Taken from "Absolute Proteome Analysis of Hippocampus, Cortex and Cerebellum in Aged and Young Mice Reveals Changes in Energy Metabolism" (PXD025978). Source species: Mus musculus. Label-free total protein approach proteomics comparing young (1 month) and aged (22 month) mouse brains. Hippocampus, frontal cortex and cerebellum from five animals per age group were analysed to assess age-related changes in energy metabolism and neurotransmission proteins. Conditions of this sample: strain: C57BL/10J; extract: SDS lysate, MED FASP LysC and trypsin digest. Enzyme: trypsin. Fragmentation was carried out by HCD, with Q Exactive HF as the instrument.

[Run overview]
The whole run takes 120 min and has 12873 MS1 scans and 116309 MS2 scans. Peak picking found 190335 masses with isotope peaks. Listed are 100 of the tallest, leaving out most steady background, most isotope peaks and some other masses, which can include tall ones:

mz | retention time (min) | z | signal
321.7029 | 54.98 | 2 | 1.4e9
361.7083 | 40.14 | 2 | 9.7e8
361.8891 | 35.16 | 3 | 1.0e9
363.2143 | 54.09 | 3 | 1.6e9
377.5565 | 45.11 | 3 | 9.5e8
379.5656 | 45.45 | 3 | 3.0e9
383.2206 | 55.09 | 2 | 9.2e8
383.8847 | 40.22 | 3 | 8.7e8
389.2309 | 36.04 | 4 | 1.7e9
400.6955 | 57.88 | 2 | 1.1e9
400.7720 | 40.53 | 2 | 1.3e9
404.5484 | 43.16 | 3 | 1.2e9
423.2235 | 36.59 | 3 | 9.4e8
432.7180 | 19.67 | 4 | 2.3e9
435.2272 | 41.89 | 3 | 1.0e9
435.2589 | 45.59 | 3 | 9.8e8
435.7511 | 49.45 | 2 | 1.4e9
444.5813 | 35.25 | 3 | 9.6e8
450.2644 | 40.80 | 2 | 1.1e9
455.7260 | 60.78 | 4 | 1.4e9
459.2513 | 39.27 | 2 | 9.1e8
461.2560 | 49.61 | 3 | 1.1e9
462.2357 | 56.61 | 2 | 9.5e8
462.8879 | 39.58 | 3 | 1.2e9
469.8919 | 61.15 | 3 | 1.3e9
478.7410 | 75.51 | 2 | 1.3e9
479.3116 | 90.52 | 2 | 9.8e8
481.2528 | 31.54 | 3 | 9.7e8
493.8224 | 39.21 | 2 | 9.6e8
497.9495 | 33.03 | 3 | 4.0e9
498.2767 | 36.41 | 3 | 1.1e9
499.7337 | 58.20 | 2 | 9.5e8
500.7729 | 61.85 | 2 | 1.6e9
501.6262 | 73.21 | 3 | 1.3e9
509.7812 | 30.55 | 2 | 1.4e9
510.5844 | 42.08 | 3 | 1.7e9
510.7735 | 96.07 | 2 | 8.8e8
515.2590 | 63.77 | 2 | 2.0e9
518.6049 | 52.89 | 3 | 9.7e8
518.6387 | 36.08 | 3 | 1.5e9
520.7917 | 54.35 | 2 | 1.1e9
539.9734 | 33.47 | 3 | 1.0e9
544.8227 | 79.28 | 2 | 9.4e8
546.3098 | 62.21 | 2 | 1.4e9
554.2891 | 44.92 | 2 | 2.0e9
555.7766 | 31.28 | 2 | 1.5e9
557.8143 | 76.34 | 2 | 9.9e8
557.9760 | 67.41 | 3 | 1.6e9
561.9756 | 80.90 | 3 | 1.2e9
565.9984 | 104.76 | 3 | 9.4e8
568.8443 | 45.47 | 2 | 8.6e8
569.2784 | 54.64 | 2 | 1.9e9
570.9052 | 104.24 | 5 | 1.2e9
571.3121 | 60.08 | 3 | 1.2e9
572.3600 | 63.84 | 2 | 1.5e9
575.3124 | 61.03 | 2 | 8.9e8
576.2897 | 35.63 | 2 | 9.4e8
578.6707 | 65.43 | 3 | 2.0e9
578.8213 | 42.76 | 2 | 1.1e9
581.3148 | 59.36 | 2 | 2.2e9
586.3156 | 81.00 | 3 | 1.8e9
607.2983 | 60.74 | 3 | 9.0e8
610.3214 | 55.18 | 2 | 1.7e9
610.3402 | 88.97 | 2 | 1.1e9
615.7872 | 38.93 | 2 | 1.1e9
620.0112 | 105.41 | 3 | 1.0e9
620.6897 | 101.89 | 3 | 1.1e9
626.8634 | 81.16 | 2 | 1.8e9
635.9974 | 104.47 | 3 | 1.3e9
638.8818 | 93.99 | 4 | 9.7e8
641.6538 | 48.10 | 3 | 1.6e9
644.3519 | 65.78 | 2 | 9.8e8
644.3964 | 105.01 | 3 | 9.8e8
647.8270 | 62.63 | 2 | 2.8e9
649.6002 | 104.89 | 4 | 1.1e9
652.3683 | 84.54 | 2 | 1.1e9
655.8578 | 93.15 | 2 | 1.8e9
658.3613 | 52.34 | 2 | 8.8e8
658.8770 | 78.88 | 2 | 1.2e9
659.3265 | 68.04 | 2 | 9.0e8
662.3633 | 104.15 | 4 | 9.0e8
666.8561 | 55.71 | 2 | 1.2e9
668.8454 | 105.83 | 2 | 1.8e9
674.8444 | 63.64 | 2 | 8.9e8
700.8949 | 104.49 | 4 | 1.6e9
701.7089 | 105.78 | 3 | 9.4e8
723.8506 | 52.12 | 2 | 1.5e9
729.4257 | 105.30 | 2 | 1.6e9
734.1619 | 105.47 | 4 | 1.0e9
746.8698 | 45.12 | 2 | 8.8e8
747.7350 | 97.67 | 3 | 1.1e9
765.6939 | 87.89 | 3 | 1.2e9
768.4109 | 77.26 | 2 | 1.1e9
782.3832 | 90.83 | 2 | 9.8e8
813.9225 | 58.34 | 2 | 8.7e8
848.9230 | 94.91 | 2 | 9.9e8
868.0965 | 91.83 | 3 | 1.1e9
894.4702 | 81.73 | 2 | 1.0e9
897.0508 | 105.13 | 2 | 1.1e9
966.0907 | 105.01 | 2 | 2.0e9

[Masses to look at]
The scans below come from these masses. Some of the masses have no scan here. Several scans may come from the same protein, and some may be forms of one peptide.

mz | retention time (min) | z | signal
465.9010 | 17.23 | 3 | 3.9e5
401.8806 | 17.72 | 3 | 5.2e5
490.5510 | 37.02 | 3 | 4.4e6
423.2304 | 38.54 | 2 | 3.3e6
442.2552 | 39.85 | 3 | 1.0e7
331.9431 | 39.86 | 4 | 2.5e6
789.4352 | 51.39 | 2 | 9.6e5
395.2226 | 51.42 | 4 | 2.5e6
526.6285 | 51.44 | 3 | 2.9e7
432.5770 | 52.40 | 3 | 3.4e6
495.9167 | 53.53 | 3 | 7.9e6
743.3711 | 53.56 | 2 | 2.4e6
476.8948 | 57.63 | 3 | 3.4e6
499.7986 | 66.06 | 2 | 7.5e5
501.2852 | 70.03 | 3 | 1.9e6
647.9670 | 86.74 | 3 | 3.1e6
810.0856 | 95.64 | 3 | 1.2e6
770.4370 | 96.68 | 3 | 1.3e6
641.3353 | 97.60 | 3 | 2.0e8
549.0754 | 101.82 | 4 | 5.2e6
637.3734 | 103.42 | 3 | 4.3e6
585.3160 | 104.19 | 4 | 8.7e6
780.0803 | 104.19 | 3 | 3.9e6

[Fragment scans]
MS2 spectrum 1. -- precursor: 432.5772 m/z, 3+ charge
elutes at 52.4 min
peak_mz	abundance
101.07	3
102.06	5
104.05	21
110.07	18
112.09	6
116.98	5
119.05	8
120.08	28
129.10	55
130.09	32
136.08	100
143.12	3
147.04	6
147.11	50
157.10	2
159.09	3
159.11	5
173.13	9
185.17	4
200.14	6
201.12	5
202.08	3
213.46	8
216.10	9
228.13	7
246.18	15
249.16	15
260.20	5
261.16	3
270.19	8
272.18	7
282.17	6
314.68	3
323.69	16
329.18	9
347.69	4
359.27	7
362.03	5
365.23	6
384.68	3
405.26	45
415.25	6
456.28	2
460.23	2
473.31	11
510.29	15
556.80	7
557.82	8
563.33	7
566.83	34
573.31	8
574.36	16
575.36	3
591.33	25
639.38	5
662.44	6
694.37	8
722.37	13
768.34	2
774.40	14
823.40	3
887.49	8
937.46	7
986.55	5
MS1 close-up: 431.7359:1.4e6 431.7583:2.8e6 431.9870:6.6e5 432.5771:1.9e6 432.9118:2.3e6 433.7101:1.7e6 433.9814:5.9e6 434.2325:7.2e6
Suggested sequence: YLRASMTNLVK
Assignment confidence: almost certain, 99%
Protein: Exportin-5 (Xpo5, Q924C1)
Fragment ions:
104.05  immonium M
112.09  immonium R-NH3
129.10  y1-H2O
130.09  y1-NH3
136.08  immonium Y
147.11  y1
200.14  NL-CO internal
216.10  TN internal
228.13  NL internal
246.18  y2
249.16  a2
270.19  LR internal
329.18  TNL internal
359.27  y3
405.26  a3
415.25  b3-H2O
456.28  y4-NH3
460.23  b8-H2O++
473.31  y4
510.29  y9++
557.82  y10-H2O++
563.33  a5
566.83  y10++
573.31  b5-H2O
574.36  y5
591.33  b5
694.37  a6
722.37  b6
823.40  b7
937.46  b8

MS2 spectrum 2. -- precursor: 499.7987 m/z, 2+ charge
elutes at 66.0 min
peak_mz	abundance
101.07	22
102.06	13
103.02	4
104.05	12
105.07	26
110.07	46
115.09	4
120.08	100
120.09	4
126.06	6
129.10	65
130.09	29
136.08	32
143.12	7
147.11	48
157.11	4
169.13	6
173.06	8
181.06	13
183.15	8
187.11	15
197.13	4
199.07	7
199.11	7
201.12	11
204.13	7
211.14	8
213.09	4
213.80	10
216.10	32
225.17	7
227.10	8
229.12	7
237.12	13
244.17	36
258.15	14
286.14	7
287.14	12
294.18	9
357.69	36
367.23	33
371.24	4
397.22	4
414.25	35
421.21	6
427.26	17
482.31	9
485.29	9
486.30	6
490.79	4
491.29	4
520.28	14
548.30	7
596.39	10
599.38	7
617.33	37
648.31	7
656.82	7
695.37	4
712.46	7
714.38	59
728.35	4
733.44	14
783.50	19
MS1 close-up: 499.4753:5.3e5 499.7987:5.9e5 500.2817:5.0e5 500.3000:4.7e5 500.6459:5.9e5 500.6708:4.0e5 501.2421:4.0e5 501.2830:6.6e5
Suggested sequence: SQAILEIPK
Assignment confidence: almost certain, 99%
Protein: Contactin-6 (Cntn6, Q9JMB8)
Fragment ions:
101.07  immonium Q
102.06  immonium E
129.10  y1-H2O
130.09  y1-NH3
147.11  y1
199.07  b2-NH3
216.10  b2
244.17  y2
287.14  b3
427.26  AILE internal
486.30  y4
490.79  p-H2O++
491.29  p-NH3++
599.38  y5
712.46  y6
783.50  y7

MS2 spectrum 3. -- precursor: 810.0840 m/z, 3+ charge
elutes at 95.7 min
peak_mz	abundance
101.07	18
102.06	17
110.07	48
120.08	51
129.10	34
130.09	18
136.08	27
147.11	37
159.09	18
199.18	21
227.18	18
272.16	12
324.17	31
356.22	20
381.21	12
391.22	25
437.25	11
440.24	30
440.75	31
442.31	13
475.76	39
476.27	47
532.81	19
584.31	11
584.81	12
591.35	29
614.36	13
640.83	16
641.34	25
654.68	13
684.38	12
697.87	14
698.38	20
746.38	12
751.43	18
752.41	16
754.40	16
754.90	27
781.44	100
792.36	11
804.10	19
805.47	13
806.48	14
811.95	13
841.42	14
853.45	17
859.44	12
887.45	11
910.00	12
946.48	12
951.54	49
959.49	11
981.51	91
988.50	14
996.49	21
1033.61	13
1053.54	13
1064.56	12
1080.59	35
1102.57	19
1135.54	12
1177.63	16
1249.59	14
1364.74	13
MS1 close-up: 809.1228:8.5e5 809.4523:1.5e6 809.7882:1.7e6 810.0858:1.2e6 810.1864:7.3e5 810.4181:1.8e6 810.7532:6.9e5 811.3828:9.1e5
Suggested sequence: SVHITFSSFENVEGLPAFRYK
Assignment confidence: almost certain, 99%
Protein: Lysosome membrane protein 2 (Scarb2, O35114)
Fragment ions:
102.06  immonium E
110.07  immonium H
120.08  immonium F
129.10  y1-H2O
130.09  y1-NH3
136.08  immonium Y
147.11  y1
324.17  b3
391.22  y6++
437.25  b4
476.27  y8++
684.38  y5
754.40  b7-H2O
781.44  y6
841.42  b8-H2O
859.44  b8
951.54  y8
988.50  b9-H2O
996.49  y17++
1080.59  y9
1135.54  b10
1249.59  b11

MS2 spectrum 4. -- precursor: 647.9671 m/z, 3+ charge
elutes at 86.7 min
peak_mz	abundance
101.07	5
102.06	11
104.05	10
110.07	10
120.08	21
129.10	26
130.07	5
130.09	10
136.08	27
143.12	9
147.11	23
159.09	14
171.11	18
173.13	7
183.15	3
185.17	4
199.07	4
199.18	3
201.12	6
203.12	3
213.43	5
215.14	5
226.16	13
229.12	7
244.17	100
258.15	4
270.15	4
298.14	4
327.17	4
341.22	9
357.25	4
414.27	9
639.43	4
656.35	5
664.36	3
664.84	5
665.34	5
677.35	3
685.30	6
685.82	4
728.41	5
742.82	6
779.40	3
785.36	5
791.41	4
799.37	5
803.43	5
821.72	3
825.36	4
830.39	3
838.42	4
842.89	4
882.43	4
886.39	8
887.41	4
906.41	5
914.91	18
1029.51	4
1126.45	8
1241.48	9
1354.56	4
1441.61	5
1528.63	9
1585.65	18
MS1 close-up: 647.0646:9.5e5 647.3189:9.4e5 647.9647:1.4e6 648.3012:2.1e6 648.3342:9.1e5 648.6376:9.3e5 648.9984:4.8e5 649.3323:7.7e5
Suggested sequence: LGSSLDWDRACFTMDPK
Assignment confidence: almost certain, 99%
Protein: Valine--tRNA ligase (Vars1, Q9Z1Q9)
Fragment ions:
104.05  immonium M
120.08  immonium F
129.10  y1-H2O
130.09  y1-NH3
143.12  a2
147.11  y1
159.09  immonium W
171.11  b2
173.13  SL-CO internal
201.12  SL internal
226.16  y2-H2O
229.12  LD internal
244.17  y2
258.15  b3
327.17  b4-H2O
685.30  y11++
742.82  y12++
886.39  y15++
914.91  y16++

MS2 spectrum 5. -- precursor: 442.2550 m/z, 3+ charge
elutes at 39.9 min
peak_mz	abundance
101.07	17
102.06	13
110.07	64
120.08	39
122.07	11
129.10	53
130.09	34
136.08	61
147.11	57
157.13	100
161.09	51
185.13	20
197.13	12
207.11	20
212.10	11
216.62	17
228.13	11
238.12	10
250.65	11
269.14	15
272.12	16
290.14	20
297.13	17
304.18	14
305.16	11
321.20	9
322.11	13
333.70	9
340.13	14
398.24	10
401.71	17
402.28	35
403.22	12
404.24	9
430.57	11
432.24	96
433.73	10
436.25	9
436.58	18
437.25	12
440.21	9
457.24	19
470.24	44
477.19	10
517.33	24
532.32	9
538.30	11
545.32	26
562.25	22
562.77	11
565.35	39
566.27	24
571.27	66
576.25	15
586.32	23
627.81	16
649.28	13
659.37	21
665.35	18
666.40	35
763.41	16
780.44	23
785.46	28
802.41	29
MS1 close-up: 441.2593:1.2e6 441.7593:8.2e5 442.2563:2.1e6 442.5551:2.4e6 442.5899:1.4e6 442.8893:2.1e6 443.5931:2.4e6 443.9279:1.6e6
Suggested sequence: RFQINTYVRK
Assignment confidence: almost certain, 99%
Protein: Lysosome membrane protein 2 (Scarb2, O35114)
Fragment ions:
101.07  immonium Q
120.08  immonium F
129.10  y1-H2O
130.09  y1-NH3
136.08  immonium Y
147.11  y1
216.62  b3++
304.18  b2
333.70  y5++
402.28  y3
404.24  a3
432.24  b3
436.25  p-H2O+++
436.58  p-NH3+++
457.24  QINT internal
517.33  a4
545.32  b4
565.35  y4
659.37  b5
666.40  y5
763.41  y6-NH3
780.44  y6

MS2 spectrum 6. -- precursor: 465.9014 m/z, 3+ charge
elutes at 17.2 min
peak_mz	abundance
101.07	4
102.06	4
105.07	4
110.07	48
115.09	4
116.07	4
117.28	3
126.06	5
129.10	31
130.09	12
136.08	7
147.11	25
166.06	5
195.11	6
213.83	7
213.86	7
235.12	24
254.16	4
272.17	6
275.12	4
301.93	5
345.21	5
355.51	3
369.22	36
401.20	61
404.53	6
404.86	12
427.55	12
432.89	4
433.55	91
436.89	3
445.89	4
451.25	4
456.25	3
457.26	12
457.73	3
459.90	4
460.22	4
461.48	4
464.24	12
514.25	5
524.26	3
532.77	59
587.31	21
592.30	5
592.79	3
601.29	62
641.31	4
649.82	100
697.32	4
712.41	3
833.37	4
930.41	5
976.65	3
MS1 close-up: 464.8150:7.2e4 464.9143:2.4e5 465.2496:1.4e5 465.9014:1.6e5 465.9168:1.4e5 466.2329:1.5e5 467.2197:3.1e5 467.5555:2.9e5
Suggested sequence: PPHHSGREEPRP
Assignment confidence: almost certain, 99%
Protein: NADH dehydrogenase [ubiquinone] iron-sulfur protein 5 (Ndufs5, Q99LY9)
Fragment ions:
102.06  immonium E
110.07  immonium H
116.07  y1
195.11  b2
235.12  b4++
254.16  y2-H2O
272.17  y2
275.12  HH internal
355.51  y9+++
369.22  y3
401.20  y10+++
433.55  y11+++
459.90  p-H2O+++
460.22  p-NH3+++
464.24  y8++
514.25  b9++
524.26  y9-NH3++
532.77  y9++
592.79  y10-NH3++
601.29  y10++
641.31  y11-NH3++
649.82  y11++

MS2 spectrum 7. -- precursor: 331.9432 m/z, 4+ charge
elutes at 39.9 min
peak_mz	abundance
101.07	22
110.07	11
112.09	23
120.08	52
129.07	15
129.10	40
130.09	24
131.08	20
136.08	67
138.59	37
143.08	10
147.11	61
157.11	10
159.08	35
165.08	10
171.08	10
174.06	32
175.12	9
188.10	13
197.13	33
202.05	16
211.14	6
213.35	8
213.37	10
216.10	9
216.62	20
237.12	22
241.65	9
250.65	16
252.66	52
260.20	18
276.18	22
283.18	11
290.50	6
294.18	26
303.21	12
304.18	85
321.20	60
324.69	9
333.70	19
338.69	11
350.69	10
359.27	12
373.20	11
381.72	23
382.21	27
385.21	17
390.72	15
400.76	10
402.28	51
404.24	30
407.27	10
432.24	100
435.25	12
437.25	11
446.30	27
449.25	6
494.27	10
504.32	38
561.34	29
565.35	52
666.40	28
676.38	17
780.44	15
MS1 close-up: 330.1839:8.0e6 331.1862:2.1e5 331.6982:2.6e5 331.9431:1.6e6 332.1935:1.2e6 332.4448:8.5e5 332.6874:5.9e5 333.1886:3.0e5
Same neutral mass as scan 5, at another charge and at about the same time. Recurring here: that scan's b3, b3++, y1, y3, y4, y5, y5++ and y6.
Suggested sequence: RFQINTYVRK
Assignment confidence: almost certain, 99%
Protein: Lysosome membrane protein 2 (Scarb2, O35114)
Fragment ions:
101.07  immonium Q
112.09  immonium R-NH3
120.08  immonium F
129.10  y1-H2O
130.09  y1-NH3
136.08  immonium Y
147.11  y1
188.10  NT-CO internal
216.10  NT internal
216.62  b3++
276.18  a2
283.18  y4++
303.21  y2
304.18  b2
324.69  y5-H2O++
333.70  y5++
381.72  y6-H2O++
382.21  y6-NH3++
390.72  y6++
402.28  y3
404.24  a3
432.24  b3
565.35  y4
666.40  y5
780.44  y6

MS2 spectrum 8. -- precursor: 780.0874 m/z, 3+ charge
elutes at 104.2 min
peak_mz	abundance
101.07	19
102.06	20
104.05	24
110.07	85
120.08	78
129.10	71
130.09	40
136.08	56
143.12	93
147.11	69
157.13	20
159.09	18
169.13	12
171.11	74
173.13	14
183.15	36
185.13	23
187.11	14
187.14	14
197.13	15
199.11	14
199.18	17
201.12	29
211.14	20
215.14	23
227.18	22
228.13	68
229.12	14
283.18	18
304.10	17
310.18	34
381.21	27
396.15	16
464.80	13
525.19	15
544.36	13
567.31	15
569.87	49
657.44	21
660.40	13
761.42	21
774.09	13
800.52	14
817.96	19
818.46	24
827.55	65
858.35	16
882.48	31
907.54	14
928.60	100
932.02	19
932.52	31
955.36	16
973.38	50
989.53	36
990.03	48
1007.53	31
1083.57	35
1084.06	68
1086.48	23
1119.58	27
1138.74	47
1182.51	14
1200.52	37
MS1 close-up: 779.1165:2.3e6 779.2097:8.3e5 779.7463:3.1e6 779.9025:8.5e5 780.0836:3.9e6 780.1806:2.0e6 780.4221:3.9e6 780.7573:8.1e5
Suggested sequence: EEHESFVDINPLTGIILRGAK
Assignment confidence: almost certain, 99%
Protein: Lysosome membrane protein 2 (Scarb2, O35114)
Fragment ions:
102.06  a1
110.07  immonium H
120.08  immonium F
129.10  y1-H2O
130.09  y1-NH3
143.12  GI-CO internal
147.11  y1
171.11  GI internal
183.15  PL-CO internal
187.14  LT-CO internal
197.13  LT-H2O internal
199.18  II-CO internal
201.12  y2-NH3
211.14  PL internal
215.14  LT internal
227.18  II internal
228.13  IN internal
396.15  b3
464.80  y9++
525.19  b4
544.36  y5
569.87  y11++
657.44  y6
774.09  p-H2O+++
827.55  y8
858.35  b7
907.54  y17++
928.60  y9
973.38  b8
1086.48  b9
1138.74  y11
1182.51  b10-H2O
1200.52  b10

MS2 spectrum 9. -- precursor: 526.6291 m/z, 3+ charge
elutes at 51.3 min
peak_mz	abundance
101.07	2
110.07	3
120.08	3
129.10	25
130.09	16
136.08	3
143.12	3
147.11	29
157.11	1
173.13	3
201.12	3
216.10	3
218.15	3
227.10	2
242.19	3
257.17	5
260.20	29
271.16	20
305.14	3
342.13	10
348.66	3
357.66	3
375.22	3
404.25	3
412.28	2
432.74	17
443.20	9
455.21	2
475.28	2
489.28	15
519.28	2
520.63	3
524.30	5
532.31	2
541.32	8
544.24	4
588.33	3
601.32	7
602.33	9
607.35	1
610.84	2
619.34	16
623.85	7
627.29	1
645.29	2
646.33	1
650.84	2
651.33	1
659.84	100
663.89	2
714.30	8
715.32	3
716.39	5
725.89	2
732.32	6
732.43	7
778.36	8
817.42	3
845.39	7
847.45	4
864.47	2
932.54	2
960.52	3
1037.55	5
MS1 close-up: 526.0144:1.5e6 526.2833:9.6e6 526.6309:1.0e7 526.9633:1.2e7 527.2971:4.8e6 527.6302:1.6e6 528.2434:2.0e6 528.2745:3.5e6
Suggested sequence: RRVEPPELPEDLK
Assignment confidence: almost certain, 99%
Protein: Protein THEM6 (Them6, Q80ZW2)
Fragment ions:
129.10  y1-H2O
130.09  y1-NH3
147.11  y1
157.11  b2++
227.10  EP internal
242.19  y2-H2O
260.20  y2
271.16  b4++
342.13  PED internal
375.22  y3
412.28  b3
432.74  b7++
455.21  LPED internal
489.28  b8++
519.28  y9++
520.63  p-H2O+++
524.30  b4-NH3
541.32  b4
601.32  y5
602.33  b10++
650.84  b11-H2O++
651.33  b11-NH3++
659.84  b11++
716.39  b12++
847.45  b7-NH3
864.47  b7
960.52  b8-NH3
1037.55  y9

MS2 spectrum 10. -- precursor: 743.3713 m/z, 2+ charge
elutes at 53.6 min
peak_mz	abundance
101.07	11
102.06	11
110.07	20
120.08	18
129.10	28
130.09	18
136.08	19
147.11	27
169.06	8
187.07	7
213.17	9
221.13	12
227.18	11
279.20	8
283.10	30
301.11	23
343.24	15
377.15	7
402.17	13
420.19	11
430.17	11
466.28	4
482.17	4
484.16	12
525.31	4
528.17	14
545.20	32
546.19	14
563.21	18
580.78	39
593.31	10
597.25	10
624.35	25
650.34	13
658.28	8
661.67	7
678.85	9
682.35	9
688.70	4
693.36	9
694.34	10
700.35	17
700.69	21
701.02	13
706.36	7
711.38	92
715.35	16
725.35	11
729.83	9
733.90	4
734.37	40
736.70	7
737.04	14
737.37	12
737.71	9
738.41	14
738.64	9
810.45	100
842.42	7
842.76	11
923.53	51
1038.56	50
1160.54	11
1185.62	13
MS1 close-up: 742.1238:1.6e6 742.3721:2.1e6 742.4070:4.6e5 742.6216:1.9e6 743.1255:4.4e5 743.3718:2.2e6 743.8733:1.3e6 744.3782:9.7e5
Suggested sequence: EGNFDIVSGTRYK
Assignment confidence: almost certain, 99%
Protein: Dolichol-phosphate mannosyltransferase subunit 1 (Dpm1, O70152)
Fragment ions:
102.06  a1
120.08  immonium F
129.10  y1-H2O
130.09  y1-NH3
136.08  immonium Y
147.11  y1
169.06  b2-H2O
187.07  b2
283.10  b3-H2O
301.11  b3
377.15  NFD internal
430.17  b4-H2O
466.28  y3
545.20  b5-H2O
563.21  b5
593.31  y10++
624.35  y5
650.34  y11++
658.28  b6-H2O
678.85  y12++
693.36  y6-H2O
711.38  y6
734.37  p-H2O++
810.45  y7
923.53  y8
1038.56  y9
1185.62  y10

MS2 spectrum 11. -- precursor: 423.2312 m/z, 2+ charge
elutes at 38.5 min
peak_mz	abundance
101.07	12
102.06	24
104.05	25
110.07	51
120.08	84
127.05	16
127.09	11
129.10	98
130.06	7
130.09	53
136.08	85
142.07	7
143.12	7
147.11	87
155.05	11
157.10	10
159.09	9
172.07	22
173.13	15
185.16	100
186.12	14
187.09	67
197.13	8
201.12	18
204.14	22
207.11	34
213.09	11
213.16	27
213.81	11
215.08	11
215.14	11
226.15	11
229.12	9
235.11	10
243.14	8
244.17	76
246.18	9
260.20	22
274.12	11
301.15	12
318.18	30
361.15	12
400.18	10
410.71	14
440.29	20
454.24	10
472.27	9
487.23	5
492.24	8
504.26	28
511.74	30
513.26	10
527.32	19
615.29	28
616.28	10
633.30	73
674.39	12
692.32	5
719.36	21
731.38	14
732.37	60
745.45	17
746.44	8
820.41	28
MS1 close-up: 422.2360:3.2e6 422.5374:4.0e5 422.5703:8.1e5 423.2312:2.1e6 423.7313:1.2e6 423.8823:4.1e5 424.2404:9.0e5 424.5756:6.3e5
Suggested sequence: IVEWNGK
Assignment confidence: almost certain, 98%
Protein: Lysosome membrane protein 2 (Scarb2, O35114)
Fragment ions:
102.06  immonium E
129.10  y1-H2O
130.09  y1-NH3
147.11  y1
159.09  immonium W
185.16  a2
186.12  y2-H2O
204.14  y2
213.16  b2
301.15  y3-NH3
318.18  y3
487.23  y4-NH3
504.26  y4
615.29  y5-H2O
633.30  y5
732.37  y6

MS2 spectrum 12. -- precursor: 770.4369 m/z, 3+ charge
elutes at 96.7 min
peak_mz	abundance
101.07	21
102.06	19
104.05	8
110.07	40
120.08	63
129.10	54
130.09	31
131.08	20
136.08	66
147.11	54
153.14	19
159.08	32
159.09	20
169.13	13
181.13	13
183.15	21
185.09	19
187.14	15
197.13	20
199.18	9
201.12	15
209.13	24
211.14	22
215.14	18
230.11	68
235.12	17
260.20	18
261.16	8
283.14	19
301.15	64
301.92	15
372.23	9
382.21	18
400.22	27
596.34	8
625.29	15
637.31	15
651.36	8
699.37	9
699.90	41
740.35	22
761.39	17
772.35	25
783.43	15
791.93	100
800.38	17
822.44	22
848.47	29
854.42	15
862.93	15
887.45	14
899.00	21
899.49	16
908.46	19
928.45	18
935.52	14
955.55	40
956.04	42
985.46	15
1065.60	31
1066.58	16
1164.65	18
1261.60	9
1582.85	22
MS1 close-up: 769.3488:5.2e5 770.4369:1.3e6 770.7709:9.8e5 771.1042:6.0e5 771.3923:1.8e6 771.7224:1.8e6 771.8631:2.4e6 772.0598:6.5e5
Suggested sequence: SAAAVLTIPSPHVTAAYSVVNLK
Assignment confidence: almost certain, 99%
Protein: Interleukin-6 receptor subunit beta (Il6st, Q00560)
Fragment ions:
110.07  immonium H
129.10  y1-H2O
130.09  y1-NH3
131.08  a2
136.08  immonium Y
147.11  y1
159.08  b2
183.15  IP-CO internal
185.09  PS internal
187.14  LT-CO internal
197.13  LT-H2O internal
201.12  VT internal
211.14  IP internal
215.14  LT internal
230.11  b3
235.12  PH internal
260.20  y2
283.14  b4-H2O
301.15  b4
372.23  a5
382.21  b5-H2O
400.22  b5
596.34  b7-H2O
651.36  y12++
699.90  y13++
783.43  y15-NH3++
791.93  y15++
848.47  y16++
899.00  y17++
955.55  y18++
1065.60  y10
1164.65  y11
1582.85  y15

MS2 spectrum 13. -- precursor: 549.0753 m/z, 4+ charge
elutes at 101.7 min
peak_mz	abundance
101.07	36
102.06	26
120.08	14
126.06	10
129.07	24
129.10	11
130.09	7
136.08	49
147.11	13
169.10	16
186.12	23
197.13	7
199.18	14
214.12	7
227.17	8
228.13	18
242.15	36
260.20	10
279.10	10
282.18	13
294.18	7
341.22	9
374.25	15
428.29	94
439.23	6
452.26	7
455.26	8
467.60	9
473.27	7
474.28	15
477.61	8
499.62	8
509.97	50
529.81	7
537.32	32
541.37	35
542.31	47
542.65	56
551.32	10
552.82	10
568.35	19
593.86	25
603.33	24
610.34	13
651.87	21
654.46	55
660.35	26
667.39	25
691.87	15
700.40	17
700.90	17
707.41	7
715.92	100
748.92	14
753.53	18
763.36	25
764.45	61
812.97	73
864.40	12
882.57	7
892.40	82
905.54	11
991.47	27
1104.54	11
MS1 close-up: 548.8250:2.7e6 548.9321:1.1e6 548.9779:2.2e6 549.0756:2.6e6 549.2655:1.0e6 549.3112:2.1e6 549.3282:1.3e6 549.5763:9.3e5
Suggested sequence: GALINVPPPFLGLPRFEARK with an M+1 precursor
Assignment confidence: almost certain, 99%
Protein: Valine--tRNA ligase (Vars1, Q9Z1Q9)
Fragment ions:
101.07  a2
102.06  immonium E
120.08  immonium F
129.07  b2
129.10  y1-H2O
130.09  y1-NH3
147.11  y1
186.12  NV-CO internal
197.13  VP internal
199.18  LI-CO internal
214.12  NV internal
227.17  LI internal
228.13  IN internal
242.15  b3
294.18  VPP internal
341.22  LIN internal
374.25  y3
439.23  PPPF internal
452.26  y7++
477.61  y12+++
509.97  y13+++
537.32  y9++
542.31  y14+++
542.65  y14+++ isotope
551.32  b6-NH3
568.35  b6
593.86  y10++
667.39  y11++
707.41  y12-NH3++
715.92  y12++
764.45  y13++
812.97  y14++

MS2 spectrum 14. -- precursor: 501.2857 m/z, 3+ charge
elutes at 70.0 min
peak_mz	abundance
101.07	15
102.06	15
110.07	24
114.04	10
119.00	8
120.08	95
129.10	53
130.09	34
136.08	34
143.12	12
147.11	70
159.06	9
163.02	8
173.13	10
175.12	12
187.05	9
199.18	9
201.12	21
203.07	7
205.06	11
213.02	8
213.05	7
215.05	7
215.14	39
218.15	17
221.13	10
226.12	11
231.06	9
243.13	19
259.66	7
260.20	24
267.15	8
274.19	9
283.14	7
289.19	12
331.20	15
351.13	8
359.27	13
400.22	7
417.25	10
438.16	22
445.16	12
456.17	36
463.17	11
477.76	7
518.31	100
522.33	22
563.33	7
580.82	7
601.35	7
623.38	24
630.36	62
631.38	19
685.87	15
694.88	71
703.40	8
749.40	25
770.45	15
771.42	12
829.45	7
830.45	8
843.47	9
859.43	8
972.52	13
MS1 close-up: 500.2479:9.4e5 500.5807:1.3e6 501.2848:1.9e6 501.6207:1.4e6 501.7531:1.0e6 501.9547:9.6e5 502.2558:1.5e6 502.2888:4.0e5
Suggested sequence: IEVRFPETIQAAK
Assignment confidence: almost certain, 99%
Protein: Contactin-6 (Cntn6, Q9JMB8)
Fragment ions:
101.07  immonium Q
102.06  immonium E
120.08  immonium F
129.10  y1-H2O
130.09  y1-NH3
147.11  y1
201.12  y2-NH3
215.14  a2
218.15  y2
243.13  b2
289.19  y3
400.22  y4-NH3
417.25  y4
477.76  b8-H2O++
580.82  y10++
630.36  y11++
631.38  y6
685.87  y12-H2O++
694.88  y12++
972.52  b8

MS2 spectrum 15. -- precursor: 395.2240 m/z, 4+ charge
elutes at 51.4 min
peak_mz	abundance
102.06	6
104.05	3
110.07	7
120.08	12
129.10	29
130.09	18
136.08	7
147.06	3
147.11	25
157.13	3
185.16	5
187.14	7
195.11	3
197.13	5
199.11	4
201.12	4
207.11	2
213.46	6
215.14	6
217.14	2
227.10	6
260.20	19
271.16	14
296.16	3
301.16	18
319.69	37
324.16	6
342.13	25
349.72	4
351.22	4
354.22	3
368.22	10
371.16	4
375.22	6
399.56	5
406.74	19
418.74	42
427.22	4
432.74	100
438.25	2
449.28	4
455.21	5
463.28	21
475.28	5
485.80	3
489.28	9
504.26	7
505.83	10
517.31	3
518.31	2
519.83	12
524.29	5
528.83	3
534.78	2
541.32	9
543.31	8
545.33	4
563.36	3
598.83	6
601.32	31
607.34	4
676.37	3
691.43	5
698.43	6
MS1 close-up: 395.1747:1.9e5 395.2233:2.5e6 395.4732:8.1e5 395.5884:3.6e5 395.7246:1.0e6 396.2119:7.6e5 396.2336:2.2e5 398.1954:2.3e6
Same neutral mass as scan 9, at another charge and at about the same time. Shared peaks include that scan's b4, b4++, b7++, b8++, y1, y2, y3 and y5.
Suggested sequence: RRVEPPELPEDLK
Assignment confidence: almost certain, 99%
Protein: Protein THEM6 (Them6, Q80ZW2)
Fragment ions:
102.06  immonium E
129.10  y1-H2O
130.09  y1-NH3
147.11  y1
195.11  PP internal
199.11  EP-CO internal
213.46  b5+++
227.10  EP internal
260.20  y2
271.16  b4++
301.16  y5++
319.69  b5++
324.16  EPP internal
342.13  PED internal
368.22  b6++
375.22  y3
432.74  b7++
455.21  LPED internal
489.28  b8++
504.26  y4
524.29  b4-NH3
541.32  b4
601.32  y5

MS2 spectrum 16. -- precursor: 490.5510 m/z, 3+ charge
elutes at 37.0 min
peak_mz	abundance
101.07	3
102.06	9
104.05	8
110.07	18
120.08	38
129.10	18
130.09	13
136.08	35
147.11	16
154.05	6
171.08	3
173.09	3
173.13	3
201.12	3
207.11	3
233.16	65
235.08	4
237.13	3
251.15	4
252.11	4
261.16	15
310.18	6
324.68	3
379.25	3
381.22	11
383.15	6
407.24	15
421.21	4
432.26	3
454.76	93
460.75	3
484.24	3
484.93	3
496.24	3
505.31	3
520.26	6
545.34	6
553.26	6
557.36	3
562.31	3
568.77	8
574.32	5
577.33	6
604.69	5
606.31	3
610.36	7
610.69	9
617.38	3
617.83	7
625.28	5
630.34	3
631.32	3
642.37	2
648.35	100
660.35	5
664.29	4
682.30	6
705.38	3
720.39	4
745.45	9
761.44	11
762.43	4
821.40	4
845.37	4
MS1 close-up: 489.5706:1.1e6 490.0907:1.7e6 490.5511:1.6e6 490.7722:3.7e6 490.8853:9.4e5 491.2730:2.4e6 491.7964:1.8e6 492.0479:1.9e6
Suggested sequence: MNHLEYEDQYK
Assignment confidence: almost certain, 99%
Protein: RAD21 homolog (S. pombe) (Rad21, A1L366)
Fragment ions:
101.07  immonium Q
102.06  immonium E
104.05  immonium M
110.07  immonium H
129.10  y1-H2O
130.09  y1-NH3
136.08  immonium Y
147.11  y1
310.18  y2
383.15  b3
421.21  y3-NH3
496.24  b4
553.26  y4
625.28  b5
664.29  y5-H2O
682.30  y5
845.37  y6

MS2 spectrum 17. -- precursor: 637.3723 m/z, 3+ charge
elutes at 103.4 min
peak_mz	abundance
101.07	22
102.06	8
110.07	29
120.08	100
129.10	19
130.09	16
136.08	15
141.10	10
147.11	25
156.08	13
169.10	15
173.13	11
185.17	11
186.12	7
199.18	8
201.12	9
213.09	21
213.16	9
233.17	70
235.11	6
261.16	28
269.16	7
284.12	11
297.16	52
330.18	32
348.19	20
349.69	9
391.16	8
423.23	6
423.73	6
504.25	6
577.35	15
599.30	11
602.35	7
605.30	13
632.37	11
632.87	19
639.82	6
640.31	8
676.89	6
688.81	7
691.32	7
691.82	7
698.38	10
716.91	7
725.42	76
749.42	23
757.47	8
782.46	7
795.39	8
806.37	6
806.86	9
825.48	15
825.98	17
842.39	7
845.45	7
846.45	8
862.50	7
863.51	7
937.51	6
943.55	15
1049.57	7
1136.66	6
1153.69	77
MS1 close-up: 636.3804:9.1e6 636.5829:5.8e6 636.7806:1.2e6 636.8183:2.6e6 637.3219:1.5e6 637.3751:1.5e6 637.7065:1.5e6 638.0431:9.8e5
Suggested sequence: LFSLPAQPLWNNRLLK
Assignment confidence: almost certain, 99%
Protein: RAD21 homolog (S. pombe) (Rad21, A1L366)
Fragment ions:
101.07  immonium Q
120.08  immonium F
129.10  y1-H2O
130.09  y1-NH3
141.10  PA-CO internal
147.11  y1
169.10  PA internal
173.13  SL-CO internal
201.12  SL internal
233.17  a2
235.11  FS internal
261.16  b2
297.16  PAQ internal
330.18  b3-H2O
348.19  b3
577.35  y9++
632.87  y10-NH3++
676.89  y11++
716.91  y12-NH3++
725.42  y12++
757.47  y6
825.48  y14++
825.98  y14++ isotope
943.55  y7
1136.66  y9-NH3
1153.69  y9
Further peaks fit a co-eluting peptide: YRAAHVFFTDSCPDALFNELVK (4+), giving b5 599.30, y5 602.35, b6 698.38, y6 749.42, b7 845.45

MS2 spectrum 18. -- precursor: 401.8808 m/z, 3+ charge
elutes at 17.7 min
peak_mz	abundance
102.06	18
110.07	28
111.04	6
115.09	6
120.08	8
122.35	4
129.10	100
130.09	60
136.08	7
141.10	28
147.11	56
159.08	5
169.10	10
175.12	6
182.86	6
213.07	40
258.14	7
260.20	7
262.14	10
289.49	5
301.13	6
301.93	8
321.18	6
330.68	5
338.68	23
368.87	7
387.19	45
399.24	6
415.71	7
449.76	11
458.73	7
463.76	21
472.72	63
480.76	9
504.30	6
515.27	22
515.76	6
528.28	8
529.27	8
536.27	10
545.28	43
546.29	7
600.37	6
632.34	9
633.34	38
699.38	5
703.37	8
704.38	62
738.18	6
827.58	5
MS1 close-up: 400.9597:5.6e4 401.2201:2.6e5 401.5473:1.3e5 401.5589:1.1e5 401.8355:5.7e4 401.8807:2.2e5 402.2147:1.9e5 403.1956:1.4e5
Suggested sequence: not identified

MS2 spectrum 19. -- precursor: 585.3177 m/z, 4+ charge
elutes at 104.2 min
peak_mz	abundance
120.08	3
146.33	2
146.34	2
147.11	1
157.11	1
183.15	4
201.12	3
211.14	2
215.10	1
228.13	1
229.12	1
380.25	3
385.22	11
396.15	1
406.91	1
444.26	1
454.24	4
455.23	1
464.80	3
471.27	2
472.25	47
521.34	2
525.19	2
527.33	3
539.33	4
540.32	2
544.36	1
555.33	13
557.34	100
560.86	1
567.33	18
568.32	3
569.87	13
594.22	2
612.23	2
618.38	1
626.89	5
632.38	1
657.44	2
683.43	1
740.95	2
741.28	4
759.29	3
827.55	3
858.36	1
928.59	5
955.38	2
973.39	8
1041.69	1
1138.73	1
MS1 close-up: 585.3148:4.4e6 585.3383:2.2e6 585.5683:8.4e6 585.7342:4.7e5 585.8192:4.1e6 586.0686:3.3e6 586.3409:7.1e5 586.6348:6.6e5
Same neutral mass as scan 8, at another charge and at about the same time. The peaks in common include scan 8's y1, y5, y6, y8, y9, y9++, y11 and y11++.
Suggested sequence: EEHESFVDINPLTGIILRGAK
Assignment confidence: almost certain, 99%
Protein: Lysosome membrane protein 2 (Scarb2, O35114)
Fragment ions:
120.08  immonium F
147.11  y1
201.12  y2-NH3
380.25  y11+++
396.15  b3
464.80  y9++
521.34  y10++
525.19  b4
544.36  y5
560.86  y11-H2O++
569.87  y11++
594.22  b5-H2O
612.23  b5
618.38  y12-NH3++
626.89  y12++
657.44  y6
683.43  y13++
740.95  y14++
741.28  b6-H2O
759.29  b6
827.55  y8
858.36  b7
928.59  y9
955.38  b8-H2O
973.39  b8
1041.69  y10
1138.73  y11

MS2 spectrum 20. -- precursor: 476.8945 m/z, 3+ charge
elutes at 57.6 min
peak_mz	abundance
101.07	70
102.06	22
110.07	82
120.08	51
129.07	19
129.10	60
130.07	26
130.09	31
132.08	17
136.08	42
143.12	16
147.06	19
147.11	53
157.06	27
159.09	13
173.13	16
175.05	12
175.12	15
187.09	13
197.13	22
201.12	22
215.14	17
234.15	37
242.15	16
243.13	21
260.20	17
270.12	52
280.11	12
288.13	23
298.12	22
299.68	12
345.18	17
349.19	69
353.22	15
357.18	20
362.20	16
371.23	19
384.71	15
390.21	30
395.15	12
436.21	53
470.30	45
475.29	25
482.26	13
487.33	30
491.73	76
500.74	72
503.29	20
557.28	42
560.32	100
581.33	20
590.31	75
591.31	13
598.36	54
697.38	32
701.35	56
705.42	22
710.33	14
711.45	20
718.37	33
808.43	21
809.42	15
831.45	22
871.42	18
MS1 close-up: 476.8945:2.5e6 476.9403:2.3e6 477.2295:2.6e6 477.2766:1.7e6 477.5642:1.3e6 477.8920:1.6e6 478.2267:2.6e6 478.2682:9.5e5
Suggested sequence: EWIECAHGIGGTR
Assignment confidence: almost certain, 99%
Protein: NADH dehydrogenase [ubiquinone] iron-sulfur protein 5 (Ndufs5, Q99LY9)
Fragment ions:
102.06  a1
110.07  immonium H
159.09  immonium W
175.12  y1
288.13  a2
298.12  b2-H2O
349.19  y7++
384.71  y8++
390.21  y4
436.21  y9++
491.73  y10-H2O++
500.74  y10++
503.29  y5
557.28  y11++
560.32  y6
697.38  y7
871.42  y9
Further peaks fit a co-eluting peptide: KLEVQLQDLQSK (3+), giving y1 147.11, y2 234.15, y3 362.20, b3 371.23, y4 475.29, y5 590.31, b5 598.36, y6 718.37, y7 831.45

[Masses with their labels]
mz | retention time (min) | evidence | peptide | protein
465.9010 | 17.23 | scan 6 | PPHHSGREEPRP | Ndufs5
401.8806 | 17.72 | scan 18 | no label | -
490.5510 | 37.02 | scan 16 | MNHLEYEDQYK | Rad21
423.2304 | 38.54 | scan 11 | IVEWNGK | Scarb2
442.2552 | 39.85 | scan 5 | RFQINTYVRK | Scarb2
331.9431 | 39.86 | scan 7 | RFQINTYVRK | Scarb2
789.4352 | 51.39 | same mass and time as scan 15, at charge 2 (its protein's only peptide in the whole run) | RRVEPPELPEDLK | Them6 (rests on one peptide)
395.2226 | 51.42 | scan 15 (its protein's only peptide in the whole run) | RRVEPPELPEDLK | Them6 (rests on one peptide)
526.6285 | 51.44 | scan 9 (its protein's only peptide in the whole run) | RRVEPPELPEDLK | Them6 (rests on one peptide)
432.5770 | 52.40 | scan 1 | YLRASMTNLVK | Xpo5
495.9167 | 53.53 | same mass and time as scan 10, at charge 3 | EGNFDIVSGTRYK | Dpm1
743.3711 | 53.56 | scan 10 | EGNFDIVSGTRYK | Dpm1
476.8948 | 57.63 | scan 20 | EWIECAHGIGGTR | Ndufs5
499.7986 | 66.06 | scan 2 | SQAILEIPK | Cntn6
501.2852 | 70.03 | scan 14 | IEVRFPETIQAAK | Cntn6
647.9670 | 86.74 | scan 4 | LGSSLDWDRACFTMDPK | Vars1
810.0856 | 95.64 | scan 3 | SVHITFSSFENVEGLPAFRYK | Scarb2
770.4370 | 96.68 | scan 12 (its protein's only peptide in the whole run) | SAAAVLTIPSPHVTAAYSVVNLK | Il6st (rests on one peptide)
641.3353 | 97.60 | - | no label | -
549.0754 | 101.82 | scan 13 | GALINVPPPFLGLPRFEARK with an M+1 precursor | Vars1
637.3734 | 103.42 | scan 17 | LFSLPAQPLWNNRLLK | Rad21
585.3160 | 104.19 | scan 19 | EEHESFVDINPLTGIILRGAK | Scarb2
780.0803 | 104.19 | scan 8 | EEHESFVDINPLTGIILRGAK | Scarb2

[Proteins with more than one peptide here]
- Scans 2 and 14: 2 peptides of Contactin-6 (Cntn6, Q9JMB8). These scans cover residues 229-241 and 278-286 of its 1028 residues.
- Scans 3, 5, 7, 8, 11 and 19: 4 peptides of Lysosome membrane protein 2 (Scarb2, O35114). These scans cover residues 228-234, 276-296 and 361-391 of its 478 residues.
- Scans 4 and 13: 2 peptides of Valine--tRNA ligase (Vars1, Q9Z1Q9). These scans cover residues 433-449 and 618-637 of its 1263 residues.
- Scans 6 and 20: 2 peptides of NADH dehydrogenase [ubiquinone] iron-sulfur protein 5 (Ndufs5, Q99LY9). These scans cover residues 39-51 and 95-106 of its 106 residues.
- Scans 16 and 17: 2 peptides of RAD21 homolog (S. pombe) (Rad21, A1L366). These scans cover residues 206-216 and 372-387 of its 635 residues.